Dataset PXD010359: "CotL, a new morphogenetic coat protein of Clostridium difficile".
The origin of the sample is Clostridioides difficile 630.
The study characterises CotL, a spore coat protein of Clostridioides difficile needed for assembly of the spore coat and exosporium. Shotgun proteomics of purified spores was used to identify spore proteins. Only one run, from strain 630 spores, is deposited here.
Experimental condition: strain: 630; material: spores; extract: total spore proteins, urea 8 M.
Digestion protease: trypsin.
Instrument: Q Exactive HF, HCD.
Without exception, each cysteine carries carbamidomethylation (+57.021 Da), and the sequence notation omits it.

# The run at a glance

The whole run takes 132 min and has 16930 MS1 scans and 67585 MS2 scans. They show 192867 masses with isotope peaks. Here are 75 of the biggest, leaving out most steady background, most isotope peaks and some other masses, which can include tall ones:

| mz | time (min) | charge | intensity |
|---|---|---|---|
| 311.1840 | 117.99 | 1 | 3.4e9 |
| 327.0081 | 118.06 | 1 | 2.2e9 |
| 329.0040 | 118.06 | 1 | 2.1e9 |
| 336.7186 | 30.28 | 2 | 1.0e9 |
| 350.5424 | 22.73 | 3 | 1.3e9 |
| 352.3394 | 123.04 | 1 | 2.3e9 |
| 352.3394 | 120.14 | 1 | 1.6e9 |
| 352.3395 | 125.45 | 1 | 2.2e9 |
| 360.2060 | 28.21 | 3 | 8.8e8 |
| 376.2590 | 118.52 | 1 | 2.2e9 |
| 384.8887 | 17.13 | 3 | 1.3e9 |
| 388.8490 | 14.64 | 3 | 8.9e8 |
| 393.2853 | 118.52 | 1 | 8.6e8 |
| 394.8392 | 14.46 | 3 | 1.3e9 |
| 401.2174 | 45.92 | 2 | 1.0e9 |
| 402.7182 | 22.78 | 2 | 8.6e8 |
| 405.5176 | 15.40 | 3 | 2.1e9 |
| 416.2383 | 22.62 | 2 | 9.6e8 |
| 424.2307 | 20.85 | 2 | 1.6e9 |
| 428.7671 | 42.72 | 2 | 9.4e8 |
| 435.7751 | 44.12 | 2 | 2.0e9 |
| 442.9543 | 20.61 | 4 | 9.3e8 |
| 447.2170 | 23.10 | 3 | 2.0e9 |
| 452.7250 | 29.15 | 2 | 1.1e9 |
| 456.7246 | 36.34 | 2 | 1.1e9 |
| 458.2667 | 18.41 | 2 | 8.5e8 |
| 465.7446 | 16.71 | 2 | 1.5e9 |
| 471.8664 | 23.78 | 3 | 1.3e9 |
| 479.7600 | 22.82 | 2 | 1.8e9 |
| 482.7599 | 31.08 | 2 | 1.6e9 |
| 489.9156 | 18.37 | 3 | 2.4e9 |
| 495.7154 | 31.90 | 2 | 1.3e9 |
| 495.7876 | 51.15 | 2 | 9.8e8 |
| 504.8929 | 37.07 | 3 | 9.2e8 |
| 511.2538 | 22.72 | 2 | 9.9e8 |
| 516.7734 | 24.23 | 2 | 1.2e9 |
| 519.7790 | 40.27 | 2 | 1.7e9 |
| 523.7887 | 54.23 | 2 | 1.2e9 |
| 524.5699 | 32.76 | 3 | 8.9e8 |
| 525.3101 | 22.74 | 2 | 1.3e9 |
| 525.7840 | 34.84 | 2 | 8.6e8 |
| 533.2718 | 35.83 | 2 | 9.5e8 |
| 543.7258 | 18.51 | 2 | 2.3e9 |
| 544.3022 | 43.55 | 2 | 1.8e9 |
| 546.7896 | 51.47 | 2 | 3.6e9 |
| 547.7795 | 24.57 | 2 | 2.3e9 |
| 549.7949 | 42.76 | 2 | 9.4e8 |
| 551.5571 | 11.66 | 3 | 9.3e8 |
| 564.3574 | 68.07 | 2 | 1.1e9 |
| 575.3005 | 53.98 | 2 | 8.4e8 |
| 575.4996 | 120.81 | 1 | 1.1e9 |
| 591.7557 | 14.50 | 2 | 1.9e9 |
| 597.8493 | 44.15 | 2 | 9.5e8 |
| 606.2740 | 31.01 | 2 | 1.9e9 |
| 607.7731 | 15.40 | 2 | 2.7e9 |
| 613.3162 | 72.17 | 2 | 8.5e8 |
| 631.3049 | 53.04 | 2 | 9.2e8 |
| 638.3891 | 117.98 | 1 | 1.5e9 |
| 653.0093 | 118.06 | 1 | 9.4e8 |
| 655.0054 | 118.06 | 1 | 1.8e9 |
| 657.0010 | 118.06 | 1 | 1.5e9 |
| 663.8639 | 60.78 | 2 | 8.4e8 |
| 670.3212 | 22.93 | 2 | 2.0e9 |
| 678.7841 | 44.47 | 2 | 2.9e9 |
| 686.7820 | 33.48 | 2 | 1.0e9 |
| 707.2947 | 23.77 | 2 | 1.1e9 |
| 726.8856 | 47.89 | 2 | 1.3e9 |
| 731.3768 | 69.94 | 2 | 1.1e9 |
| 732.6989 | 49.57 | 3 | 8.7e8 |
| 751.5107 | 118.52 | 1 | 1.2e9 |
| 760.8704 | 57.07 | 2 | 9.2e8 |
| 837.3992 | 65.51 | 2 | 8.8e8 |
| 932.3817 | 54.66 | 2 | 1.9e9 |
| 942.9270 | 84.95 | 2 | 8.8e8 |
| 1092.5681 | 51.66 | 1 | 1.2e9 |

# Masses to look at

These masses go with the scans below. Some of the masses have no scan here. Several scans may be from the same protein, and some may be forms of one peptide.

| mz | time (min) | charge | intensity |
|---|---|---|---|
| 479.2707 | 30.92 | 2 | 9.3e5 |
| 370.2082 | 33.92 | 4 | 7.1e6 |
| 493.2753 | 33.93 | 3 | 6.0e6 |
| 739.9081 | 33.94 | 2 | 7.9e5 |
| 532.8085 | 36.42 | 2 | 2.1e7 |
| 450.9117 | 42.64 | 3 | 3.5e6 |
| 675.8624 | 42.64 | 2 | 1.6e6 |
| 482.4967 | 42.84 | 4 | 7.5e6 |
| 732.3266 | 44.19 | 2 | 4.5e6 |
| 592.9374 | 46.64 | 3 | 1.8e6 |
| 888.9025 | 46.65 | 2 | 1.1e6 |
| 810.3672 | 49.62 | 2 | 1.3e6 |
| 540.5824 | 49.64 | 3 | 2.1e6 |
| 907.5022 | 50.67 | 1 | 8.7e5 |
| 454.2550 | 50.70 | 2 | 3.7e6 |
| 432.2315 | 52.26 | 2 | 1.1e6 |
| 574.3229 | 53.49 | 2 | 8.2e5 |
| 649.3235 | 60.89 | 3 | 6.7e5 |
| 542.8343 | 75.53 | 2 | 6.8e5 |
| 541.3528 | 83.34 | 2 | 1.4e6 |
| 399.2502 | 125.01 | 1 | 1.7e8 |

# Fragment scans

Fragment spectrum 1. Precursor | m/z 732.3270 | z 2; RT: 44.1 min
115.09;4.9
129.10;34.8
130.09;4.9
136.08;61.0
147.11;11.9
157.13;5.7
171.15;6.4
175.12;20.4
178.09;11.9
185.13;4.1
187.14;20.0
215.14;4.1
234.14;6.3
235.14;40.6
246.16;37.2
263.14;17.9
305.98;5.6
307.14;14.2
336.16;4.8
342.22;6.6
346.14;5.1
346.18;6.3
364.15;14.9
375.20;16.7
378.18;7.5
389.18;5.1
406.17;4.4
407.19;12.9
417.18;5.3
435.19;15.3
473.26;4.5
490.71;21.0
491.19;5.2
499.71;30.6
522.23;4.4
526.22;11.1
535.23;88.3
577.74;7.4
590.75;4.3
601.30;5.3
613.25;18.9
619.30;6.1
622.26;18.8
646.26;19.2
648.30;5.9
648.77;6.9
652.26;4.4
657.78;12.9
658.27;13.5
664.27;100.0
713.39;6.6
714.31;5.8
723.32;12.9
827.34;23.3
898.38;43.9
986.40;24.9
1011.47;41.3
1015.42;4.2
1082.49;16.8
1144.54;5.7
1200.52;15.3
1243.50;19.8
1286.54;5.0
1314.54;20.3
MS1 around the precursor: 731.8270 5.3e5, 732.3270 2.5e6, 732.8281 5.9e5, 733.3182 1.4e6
Interpretation: YVTLGNYEDTCK with an M+1 precursor (medium)
Assigned peaks: y1-H2O 129.10; y1-NH3 130.09; immonium Y 136.08; y1 147.11; a2 235.14; b2 263.14; y2 307.14; b3-H2O 346.18; y5 652.26; prec-NH3²⁺ 723.32; y8 986.40; y10 1200.52

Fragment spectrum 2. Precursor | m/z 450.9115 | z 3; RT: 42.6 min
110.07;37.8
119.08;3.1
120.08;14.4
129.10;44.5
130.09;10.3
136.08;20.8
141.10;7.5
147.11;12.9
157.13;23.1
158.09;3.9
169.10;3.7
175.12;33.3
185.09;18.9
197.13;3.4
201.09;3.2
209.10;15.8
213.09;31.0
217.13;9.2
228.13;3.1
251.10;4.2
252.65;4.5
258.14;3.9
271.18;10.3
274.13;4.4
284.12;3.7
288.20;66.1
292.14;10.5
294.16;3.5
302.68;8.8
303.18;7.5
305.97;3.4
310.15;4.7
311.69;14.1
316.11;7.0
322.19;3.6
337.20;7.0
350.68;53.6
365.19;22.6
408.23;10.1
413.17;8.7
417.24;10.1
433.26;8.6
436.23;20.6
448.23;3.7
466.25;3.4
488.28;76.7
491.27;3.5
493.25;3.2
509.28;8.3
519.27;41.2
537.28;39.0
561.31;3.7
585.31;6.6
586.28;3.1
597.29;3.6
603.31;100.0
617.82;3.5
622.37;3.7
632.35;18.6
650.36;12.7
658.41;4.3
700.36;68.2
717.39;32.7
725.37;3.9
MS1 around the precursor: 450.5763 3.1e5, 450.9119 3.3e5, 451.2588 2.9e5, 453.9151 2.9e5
Interpretation: AGVHATIPDAEIR with an M+1 precursor (high)
Assigned peaks: immonium H 110.07; y1-NH3 158.09; y1 175.12; internal PD-CO 185.09; internal AE 201.09; internal HA 209.10; internal PD 213.09; b3 228.13; y2-NH3 271.18; internal PDA 284.12; y2 288.20; internal HAT-H2O 292.14; internal HAT 310.15; internal DAE 316.11; a4 337.20; y6²⁺ 350.68; b4 365.19; a5 408.23; internal PDAE 413.17; y3 417.24; b5 436.23; y4 488.28; a6 509.28; b6-H2O 519.27; b6 537.28; y5-NH3 586.28; y5 603.31; a7 622.37; b7-H2O 632.35; b7 650.36; y6 700.36

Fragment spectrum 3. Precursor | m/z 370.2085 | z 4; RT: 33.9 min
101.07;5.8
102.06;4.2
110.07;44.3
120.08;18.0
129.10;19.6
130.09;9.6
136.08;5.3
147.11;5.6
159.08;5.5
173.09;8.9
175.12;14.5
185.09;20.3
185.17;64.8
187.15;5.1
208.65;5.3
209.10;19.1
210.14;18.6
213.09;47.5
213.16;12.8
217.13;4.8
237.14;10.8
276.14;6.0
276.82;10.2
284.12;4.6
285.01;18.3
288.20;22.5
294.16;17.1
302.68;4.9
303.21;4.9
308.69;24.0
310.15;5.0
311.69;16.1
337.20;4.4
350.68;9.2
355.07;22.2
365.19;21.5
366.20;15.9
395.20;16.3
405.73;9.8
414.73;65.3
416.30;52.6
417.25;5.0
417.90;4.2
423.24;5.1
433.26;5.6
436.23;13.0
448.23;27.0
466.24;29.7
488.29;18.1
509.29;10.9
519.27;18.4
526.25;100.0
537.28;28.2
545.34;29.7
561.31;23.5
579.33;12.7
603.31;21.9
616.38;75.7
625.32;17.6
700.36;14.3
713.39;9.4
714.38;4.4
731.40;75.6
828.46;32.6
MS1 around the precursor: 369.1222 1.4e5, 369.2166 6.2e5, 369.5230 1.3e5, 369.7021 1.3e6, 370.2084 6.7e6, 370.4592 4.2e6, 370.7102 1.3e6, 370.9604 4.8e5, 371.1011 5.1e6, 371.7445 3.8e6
Interpretation: AGVHATIPDAEIRK (high)
Assigned peaks: a2 101.07; immonium E 102.06; immonium H 110.07; y1-H2O 129.10; y1-NH3 130.09; y1 147.11; internal AT 173.09; internal PD-CO 185.09; y3²⁺ 208.65; internal HA 209.10; internal PD 213.09; internal VH 237.14; y7³⁺ 276.82; internal PDA 284.12; internal GVH 294.16; y2 303.21; y5²⁺ 308.69; internal HAT 310.15; a4 337.20; b4 365.19; y6²⁺ 366.20; y7-H2O²⁺ 405.73; y7²⁺ 414.73; y3 416.30; internal HATI 423.24; b5 436.23; b6-H2O 519.27; b6 537.28; y4 545.34; y5 616.38; y6-H2O 713.39; y6-NH3 714.38; y6 731.40; y7 828.46

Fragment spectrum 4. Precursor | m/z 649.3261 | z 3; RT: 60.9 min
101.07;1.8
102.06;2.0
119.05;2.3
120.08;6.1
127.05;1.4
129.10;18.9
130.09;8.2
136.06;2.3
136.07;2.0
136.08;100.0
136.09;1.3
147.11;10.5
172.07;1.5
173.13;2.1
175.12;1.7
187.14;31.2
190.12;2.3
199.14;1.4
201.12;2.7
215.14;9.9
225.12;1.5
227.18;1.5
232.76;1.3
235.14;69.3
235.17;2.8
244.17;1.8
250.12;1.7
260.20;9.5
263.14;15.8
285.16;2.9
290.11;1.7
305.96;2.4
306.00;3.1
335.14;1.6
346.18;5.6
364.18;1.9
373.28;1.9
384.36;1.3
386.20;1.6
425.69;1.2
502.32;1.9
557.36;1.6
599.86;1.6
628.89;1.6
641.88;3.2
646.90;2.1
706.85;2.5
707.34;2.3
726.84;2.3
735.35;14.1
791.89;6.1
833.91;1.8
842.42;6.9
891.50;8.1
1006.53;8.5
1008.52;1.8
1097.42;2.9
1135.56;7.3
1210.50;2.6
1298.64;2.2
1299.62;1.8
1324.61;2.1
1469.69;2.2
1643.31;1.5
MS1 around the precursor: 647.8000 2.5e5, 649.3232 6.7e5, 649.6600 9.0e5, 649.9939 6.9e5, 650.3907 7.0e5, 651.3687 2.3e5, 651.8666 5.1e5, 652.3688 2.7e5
Interpretation: YVTLGNYEDTCKEILK (high)
Assigned peaks: immonium E 102.06; y1-H2O 129.10; y1-NH3 130.09; immonium Y 136.08; y1 147.11; internal GN 172.07; internal VT-CO 173.13; y3²⁺ 187.14; internal VT 201.12; internal TL 215.14; internal IL 227.18; a2 235.14; y2 260.20; b2 263.14; internal LGN 285.16; internal GNY 335.14; b3-H2O 346.18; b3 364.18; y3 373.28; internal TLGN 386.20; y4 502.32; y11²⁺ 706.85; y12-NH3²⁺ 726.84; y12²⁺ 735.35; y13²⁺ 791.89; y14-NH3²⁺ 833.91; y14²⁺ 842.42; y7 891.50; y8 1006.53; y9 1135.56; y10 1298.64; y12 1469.69

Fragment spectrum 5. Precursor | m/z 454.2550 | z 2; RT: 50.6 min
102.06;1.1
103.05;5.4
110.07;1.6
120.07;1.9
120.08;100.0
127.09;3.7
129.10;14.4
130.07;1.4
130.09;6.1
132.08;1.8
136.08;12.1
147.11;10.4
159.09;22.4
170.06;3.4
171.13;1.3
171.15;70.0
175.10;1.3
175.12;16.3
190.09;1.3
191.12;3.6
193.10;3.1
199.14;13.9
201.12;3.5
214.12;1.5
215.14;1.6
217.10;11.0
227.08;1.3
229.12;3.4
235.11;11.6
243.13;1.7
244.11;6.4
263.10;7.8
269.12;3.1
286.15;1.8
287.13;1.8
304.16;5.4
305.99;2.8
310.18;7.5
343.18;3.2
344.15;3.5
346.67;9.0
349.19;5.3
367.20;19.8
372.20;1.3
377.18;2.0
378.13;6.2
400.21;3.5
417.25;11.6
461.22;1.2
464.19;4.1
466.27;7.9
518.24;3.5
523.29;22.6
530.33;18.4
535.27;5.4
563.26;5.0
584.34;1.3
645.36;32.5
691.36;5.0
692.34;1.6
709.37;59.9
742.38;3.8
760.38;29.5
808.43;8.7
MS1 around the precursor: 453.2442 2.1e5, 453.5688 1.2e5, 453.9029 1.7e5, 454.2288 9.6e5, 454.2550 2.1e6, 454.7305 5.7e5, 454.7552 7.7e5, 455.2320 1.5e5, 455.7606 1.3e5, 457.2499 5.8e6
Interpretation: VVWGVGYK (high)
Assigned peaks: y1-H2O 129.10; y1-NH3 130.09; immonium Y 136.08; y1 147.11; immonium W 159.09; a2 171.15; b2 199.14; internal GVG 214.12; internal WG 244.11; internal VW 286.15; y2 310.18; internal VWG 343.18; y6-NH3²⁺ 346.67; y3-H2O 349.19; y3 367.20; internal GVGY 377.18; y4 466.27; y5 523.29; y6-NH3 692.34; y6 709.37; y7 808.43

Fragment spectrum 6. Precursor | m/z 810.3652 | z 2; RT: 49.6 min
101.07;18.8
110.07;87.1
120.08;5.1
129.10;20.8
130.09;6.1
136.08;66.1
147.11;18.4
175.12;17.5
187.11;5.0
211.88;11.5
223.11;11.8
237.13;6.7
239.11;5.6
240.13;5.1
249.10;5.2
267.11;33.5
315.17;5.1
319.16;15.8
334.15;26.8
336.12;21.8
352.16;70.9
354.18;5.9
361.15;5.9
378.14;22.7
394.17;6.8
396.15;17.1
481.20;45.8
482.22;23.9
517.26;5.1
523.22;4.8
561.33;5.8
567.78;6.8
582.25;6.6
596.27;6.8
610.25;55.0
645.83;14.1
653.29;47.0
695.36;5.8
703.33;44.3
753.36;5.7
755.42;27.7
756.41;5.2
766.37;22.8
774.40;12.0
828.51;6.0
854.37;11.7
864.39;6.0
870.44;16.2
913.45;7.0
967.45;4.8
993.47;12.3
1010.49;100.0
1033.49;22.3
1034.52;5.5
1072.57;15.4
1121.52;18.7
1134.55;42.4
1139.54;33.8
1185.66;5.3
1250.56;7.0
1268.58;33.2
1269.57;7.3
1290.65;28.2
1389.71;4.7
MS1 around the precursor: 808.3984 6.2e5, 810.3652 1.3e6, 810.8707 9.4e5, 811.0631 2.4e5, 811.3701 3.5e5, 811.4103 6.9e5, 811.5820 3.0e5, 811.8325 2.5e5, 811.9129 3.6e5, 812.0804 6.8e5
Interpretation: DVHEEPFIGNYGDK (fairly high)
Assigned peaks: immonium H 110.07; immonium F 120.08; y1-H2O 129.10; y1-NH3 130.09; immonium Y 136.08; y1 147.11; a2 187.11; internal VH 237.13; internal HE-CO 239.11; internal HE-H2O 249.10; internal HE 267.11; y3 319.16; b3-H2O 334.15; internal YGD 336.12; b3 352.16; internal HEE-H2O 378.14; internal HEE 396.15; b4 481.20; y4 482.22; a5 582.25; y5 596.27; b5 610.25; y6 653.29; y12²⁺ 703.33; y7 766.37; b7 854.37; y8 913.45; b8 967.45; y9-NH3 993.47; y9 1010.49; y10-H2O 1121.52; y10 1139.54; y11-H2O 1250.56; y11 1268.58

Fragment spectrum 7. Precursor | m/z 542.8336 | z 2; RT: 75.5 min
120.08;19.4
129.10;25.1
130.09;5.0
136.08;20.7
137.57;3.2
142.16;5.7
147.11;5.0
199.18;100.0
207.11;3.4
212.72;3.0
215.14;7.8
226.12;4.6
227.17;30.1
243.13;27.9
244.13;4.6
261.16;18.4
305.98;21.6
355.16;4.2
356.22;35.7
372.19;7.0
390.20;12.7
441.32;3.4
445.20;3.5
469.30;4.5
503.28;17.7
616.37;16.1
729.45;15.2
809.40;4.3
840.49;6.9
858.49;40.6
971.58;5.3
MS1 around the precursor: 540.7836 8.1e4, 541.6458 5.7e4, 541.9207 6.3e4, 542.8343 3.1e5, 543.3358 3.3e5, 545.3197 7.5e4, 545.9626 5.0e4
Interpretation: IIELLLENK (high)
Assigned peaks: y1-H2O 129.10; y1-NH3 130.09; y1 147.11; a2 199.18; internal IE-CO 215.14; b2 227.17; internal IE 243.13; y2-NH3 244.13; y2 261.16; b3 356.22; y3-H2O 372.19; y3 390.20; b4 469.30; y4 503.28; y5 616.37; y6 729.45; y7-H2O 840.49; y7 858.49; y8 971.58

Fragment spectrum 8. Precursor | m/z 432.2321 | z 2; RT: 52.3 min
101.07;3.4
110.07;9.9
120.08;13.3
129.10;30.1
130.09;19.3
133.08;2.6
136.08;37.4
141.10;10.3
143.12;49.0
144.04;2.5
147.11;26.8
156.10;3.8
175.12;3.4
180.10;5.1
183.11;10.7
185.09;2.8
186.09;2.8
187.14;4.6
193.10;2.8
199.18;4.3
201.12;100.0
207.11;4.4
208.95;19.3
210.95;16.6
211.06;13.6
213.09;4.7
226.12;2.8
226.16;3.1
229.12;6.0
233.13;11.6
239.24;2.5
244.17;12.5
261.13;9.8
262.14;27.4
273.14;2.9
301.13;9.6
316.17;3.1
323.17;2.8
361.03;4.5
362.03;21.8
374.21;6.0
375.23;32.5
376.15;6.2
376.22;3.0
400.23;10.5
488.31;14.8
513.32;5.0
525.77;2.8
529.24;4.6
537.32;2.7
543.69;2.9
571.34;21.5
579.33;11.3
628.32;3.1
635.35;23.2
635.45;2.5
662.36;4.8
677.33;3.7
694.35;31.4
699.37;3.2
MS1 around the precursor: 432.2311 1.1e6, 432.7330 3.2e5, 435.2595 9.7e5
Interpretation: DLM[Oxidation]ILDK (medium)
Assigned peaks: y1-H2O 129.10; y1-NH3 130.09; y1 147.11; a2 201.12; b2 229.12; y2 262.14; internal LM[Oxidation]I 374.21; y3 375.23; b3 376.15; prec-CH4SO²⁺ 400.23; y4 488.31; y5 635.35

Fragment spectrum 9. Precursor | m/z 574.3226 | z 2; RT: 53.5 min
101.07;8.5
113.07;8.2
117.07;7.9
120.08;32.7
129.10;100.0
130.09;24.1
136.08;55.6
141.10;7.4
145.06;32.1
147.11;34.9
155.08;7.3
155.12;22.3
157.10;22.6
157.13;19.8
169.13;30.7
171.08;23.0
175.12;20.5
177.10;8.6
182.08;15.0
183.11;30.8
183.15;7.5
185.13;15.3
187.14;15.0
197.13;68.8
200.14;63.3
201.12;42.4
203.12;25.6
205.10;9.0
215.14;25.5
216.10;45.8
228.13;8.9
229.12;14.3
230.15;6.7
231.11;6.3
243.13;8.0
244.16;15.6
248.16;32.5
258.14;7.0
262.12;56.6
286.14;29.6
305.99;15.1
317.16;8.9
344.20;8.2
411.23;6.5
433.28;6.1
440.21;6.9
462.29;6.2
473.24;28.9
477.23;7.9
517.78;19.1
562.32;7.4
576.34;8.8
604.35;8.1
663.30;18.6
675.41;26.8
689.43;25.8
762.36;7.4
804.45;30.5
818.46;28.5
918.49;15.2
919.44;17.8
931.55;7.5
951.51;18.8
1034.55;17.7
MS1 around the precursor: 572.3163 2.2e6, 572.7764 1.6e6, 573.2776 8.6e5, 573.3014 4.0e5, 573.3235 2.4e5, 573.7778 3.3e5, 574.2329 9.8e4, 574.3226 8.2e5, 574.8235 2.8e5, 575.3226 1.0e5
Interpretation: SGALELNTLTK with an M+1 precursor (high)
Assigned peaks: a2 117.07; y1-H2O 129.10; y1-NH3 130.09; b2 145.06; y1 147.11; b3 216.10; y2-H2O 230.15; y2 248.16; b5-H2O 440.21; y4 462.29; y5 576.34; y7 818.46; y8 931.55

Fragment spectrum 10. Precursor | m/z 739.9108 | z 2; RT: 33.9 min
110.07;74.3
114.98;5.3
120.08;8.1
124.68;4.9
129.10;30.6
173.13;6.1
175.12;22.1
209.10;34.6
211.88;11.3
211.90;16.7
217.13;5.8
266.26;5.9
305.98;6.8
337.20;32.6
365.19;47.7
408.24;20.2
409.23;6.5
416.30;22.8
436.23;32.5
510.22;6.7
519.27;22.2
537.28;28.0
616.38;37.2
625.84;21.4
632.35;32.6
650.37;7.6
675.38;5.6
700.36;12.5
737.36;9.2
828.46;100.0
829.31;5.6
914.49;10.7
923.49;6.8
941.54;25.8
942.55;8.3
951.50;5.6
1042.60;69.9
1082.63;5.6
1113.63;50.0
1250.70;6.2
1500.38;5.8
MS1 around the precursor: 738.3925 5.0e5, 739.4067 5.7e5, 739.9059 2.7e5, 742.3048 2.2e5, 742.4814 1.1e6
Interpretation: AGVHATIPDAEIRK with an M+1 precursor (high)
Assigned peaks: immonium H 110.07; y1-H2O 129.10; internal HA 209.10; a4 337.20; b4 365.19; a5 408.24; y3 416.30; b5 436.23; b6-H2O 519.27; b6 537.28; y5 616.38; y11²⁺ 625.84; b7-H2O 632.35; b7 650.37; y12²⁺ 675.38; y7 828.46; y8 941.54; y9 1042.60; y10 1113.63; y11 1250.70

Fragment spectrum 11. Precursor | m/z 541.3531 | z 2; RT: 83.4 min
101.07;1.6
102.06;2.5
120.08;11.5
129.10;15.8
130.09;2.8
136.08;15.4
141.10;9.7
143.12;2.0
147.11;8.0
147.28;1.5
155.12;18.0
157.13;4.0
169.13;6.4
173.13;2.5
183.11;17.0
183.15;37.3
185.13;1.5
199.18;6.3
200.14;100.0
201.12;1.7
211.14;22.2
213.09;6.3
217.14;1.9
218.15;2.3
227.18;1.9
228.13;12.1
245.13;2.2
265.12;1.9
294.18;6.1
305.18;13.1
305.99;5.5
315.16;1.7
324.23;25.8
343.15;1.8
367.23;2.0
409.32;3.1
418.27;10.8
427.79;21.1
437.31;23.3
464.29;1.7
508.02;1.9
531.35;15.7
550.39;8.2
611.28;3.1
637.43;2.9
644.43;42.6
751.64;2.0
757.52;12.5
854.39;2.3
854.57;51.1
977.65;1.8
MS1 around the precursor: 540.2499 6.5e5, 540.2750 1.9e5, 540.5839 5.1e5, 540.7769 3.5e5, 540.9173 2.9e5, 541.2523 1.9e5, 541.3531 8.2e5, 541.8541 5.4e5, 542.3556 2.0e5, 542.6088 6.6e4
Interpretation: NIPIILISAK (fairly high)
Assigned peaks: y1-H2O 129.10; y1-NH3 130.09; y1 147.11; internal IP-CO 183.15; internal II-CO 199.18; a2 200.14; y2-NH3 201.12; internal IP 211.14; y2 218.15; internal II 227.18; b2 228.13; y3 305.18; internal IPI 324.23; y4 418.27; y8²⁺ 427.79; internal IPII 437.31; y5 531.35; internal PIILI 550.39; internal PIILIS 637.43; y6 644.43; y7 757.52; y8 854.57

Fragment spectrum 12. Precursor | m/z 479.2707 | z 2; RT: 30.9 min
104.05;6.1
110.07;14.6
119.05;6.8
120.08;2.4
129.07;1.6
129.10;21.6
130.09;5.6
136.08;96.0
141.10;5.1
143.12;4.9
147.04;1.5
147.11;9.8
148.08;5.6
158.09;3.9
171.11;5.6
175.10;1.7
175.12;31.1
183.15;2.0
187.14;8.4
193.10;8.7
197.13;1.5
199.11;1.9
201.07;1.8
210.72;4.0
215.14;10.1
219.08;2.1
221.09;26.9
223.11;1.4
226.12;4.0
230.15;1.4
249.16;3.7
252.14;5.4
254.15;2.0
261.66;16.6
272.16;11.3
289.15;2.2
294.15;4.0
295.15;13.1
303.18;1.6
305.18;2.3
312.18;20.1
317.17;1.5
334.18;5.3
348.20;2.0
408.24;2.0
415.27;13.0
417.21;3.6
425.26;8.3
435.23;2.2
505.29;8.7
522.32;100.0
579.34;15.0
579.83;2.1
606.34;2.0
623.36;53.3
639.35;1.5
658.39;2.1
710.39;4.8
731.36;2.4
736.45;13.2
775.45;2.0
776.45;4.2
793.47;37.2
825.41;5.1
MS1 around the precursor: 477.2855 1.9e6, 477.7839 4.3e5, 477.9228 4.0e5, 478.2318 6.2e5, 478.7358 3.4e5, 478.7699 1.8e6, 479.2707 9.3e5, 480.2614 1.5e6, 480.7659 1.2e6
Interpretation: unidentified

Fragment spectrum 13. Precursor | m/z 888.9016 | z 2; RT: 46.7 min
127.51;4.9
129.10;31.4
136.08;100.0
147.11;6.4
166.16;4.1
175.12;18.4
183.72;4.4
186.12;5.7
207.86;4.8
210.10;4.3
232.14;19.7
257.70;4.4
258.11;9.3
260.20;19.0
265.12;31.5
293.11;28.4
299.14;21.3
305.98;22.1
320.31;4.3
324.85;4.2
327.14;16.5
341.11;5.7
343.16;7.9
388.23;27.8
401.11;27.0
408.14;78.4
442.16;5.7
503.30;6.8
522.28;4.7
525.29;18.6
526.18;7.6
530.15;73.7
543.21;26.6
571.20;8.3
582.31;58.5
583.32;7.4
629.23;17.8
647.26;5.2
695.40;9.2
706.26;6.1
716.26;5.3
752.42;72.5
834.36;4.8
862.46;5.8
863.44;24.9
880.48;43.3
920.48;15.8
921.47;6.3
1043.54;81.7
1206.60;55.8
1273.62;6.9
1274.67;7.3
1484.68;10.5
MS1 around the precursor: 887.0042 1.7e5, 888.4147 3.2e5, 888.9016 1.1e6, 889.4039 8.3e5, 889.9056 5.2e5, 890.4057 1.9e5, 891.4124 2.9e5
Interpretation: YEDYYYQGIGHGVGR (high)
Assigned peaks: immonium Y 136.08; y1 175.12; y2 232.14; a2 265.12; b2 293.11; internal YY-CO 299.14; internal YY 327.14; y4 388.23; b3 408.14; internal DYY 442.16; y10²⁺ 522.28; y5 525.29; a4 543.21; b4 571.20; y6 582.31; y7 695.40; b5-H2O 716.26; y8 752.42; y9-NH3 863.44; y9 880.48; y10 1043.54; y11 1206.60; y13 1484.68

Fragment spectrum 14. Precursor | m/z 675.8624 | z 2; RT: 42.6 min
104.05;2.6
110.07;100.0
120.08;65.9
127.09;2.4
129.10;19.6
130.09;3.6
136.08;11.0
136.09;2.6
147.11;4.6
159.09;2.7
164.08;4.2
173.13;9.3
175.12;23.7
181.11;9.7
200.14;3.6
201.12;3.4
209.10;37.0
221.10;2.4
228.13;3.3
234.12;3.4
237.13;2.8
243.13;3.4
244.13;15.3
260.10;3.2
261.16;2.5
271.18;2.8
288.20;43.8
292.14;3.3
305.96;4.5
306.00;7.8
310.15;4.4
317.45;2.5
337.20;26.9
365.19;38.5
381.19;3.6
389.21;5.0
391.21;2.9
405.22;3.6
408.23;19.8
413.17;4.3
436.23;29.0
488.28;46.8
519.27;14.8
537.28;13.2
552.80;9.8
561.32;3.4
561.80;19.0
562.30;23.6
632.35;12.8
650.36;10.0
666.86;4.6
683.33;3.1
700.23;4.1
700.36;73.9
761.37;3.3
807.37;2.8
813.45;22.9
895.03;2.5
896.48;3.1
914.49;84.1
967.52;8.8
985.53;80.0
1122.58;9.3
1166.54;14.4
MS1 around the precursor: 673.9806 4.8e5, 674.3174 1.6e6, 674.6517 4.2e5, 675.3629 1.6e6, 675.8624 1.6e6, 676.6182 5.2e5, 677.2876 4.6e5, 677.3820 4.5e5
Interpretation: AGVHATIPDAEIR with an M+1 precursor (high)
Assigned peaks: immonium H 110.07; y1 175.12; internal HA-CO 181.11; a3 200.14; internal HA 209.10; b3 228.13; internal VH 237.13; internal EI 243.13; y2-NH3 271.18; y2 288.20; internal HAT-H2O 292.14; internal HAT 310.15; a4 337.20; b4 365.19; a5 408.23; internal PDAE 413.17; b5 436.23; y4 488.28; b6-H2O 519.27; b6 537.28; y10-H2O²⁺ 552.80; y10²⁺ 561.80; y10²⁺+i 562.30; b7-H2O 632.35; b7 650.36; y6-NH3 683.33; y6 700.36; y7 813.45; y8-H2O 896.48; y8 914.49; y9-H2O 967.52; y9 985.53; y10 1122.58

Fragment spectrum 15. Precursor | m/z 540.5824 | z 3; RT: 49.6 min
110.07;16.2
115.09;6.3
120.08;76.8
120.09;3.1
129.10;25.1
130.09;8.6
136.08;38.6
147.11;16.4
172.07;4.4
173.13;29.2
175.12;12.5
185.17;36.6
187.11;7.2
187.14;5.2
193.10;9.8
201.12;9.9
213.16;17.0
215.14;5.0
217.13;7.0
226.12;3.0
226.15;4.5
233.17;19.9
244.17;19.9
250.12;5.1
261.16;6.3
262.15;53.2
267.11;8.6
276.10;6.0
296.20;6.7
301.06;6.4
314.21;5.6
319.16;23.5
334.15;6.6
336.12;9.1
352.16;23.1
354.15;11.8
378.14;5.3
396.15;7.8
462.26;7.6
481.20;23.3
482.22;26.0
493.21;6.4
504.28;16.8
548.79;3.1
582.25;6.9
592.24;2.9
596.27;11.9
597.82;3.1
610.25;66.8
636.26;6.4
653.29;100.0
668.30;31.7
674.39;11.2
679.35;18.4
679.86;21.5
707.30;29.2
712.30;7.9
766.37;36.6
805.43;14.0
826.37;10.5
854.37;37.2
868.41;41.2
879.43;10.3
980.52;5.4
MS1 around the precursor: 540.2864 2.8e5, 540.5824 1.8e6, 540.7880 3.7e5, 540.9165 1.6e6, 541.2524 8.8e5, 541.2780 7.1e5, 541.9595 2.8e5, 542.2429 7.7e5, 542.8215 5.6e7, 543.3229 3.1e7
Same neutral mass as scan 6, at another charge and at about the same time. Recurring here: that scan's b5, b7, y1, y3, y4, y5, y6 and y7.
Interpretation: DVHEEPFIGNYGDK (high)
Assigned peaks: immonium H 110.07; immonium F 120.08; y1-H2O 129.10; y1-NH3 130.09; immonium Y 136.08; y1 147.11; internal GN 172.07; a2 187.11; internal FI-CO 233.17; internal FI 261.16; internal HE 267.11; y3 319.16; b3-H2O 334.15; internal YGD 336.12; b3 352.16; b6²⁺ 354.15; internal HEE-H2O 378.14; internal HEE 396.15; b4 481.20; y4 482.22; internal HEEP 493.21; a5 582.25; b5-H2O 592.24; y5 596.27; b5 610.25; y6-NH3 636.26; y6 653.29; b6 707.30; y7 766.37; a7 826.37; b7 854.37
Probably mixed in: AGM[Oxidation]MGIPYPK (2+, m/z 540.76): y2 244.17; b3 276.10; y4 504.28; y6 674.39; y7 805.43

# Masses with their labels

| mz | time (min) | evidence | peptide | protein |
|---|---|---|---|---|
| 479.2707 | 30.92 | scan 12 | no label | - |
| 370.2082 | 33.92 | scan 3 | AGVHATIPDAEIRK | proP |
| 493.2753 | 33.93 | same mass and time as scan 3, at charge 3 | AGVHATIPDAEIRK | proP |
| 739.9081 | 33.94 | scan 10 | AGVHATIPDAEIRK with an M+1 precursor | proP |
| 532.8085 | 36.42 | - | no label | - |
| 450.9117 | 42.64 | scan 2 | AGVHATIPDAEIR with an M+1 precursor | proP |
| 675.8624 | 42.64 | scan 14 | AGVHATIPDAEIR with an M+1 precursor | proP |
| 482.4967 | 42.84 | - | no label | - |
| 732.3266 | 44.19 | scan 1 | YVTLGNYEDTCK with an M+1 precursor (uncertain) | Stage 0 sporulation protein A homolog (Q185G0), if the peptide is right |
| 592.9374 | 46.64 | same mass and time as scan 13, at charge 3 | YEDYYYQGIGHGVGR | proP |
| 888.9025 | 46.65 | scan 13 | YEDYYYQGIGHGVGR | proP |
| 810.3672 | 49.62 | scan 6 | DVHEEPFIGNYGDK | proP |
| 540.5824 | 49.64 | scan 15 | DVHEEPFIGNYGDK | proP |
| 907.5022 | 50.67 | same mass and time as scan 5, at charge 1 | VVWGVGYK | Stage 0 sporulation protein A homolog (Q185G0) |
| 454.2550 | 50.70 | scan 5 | VVWGVGYK | Stage 0 sporulation protein A homolog (Q185G0) |
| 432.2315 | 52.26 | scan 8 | DLM[Oxidation]ILDK (uncertain) | proP, if the peptide is right |
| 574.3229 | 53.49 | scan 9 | SGALELNTLTK with an M+1 precursor | Stage 0 sporulation protein A homolog (Q185G0) |
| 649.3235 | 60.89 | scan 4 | YVTLGNYEDTCKEILK | Stage 0 sporulation protein A homolog (Q185G0) |
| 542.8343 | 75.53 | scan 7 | IIELLLENK | Stage 0 sporulation protein A homolog (Q185G0) |
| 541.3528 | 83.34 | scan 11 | NIPIILISAK | Stage 0 sporulation protein A homolog (Q185G0) |
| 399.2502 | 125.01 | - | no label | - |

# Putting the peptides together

- Scans 2, 3, 6, 10, 13, 14 and 15: 4 peptides of Xaa-Pro dipeptidase (proP, Q185M2). These scans cover residues 263-276 and 281-309 of its 359 residues. Scan 8 may belong here too.
- Scans 4, 5, 7, 9 and 11: 5 peptides of Stage 0 sporulation protein A homolog (CD630_22890, Q185G0). These scans cover residues 72-81, 119-145, 163-171 and 219-226 of its 230 residues. Scan 1 may belong here too.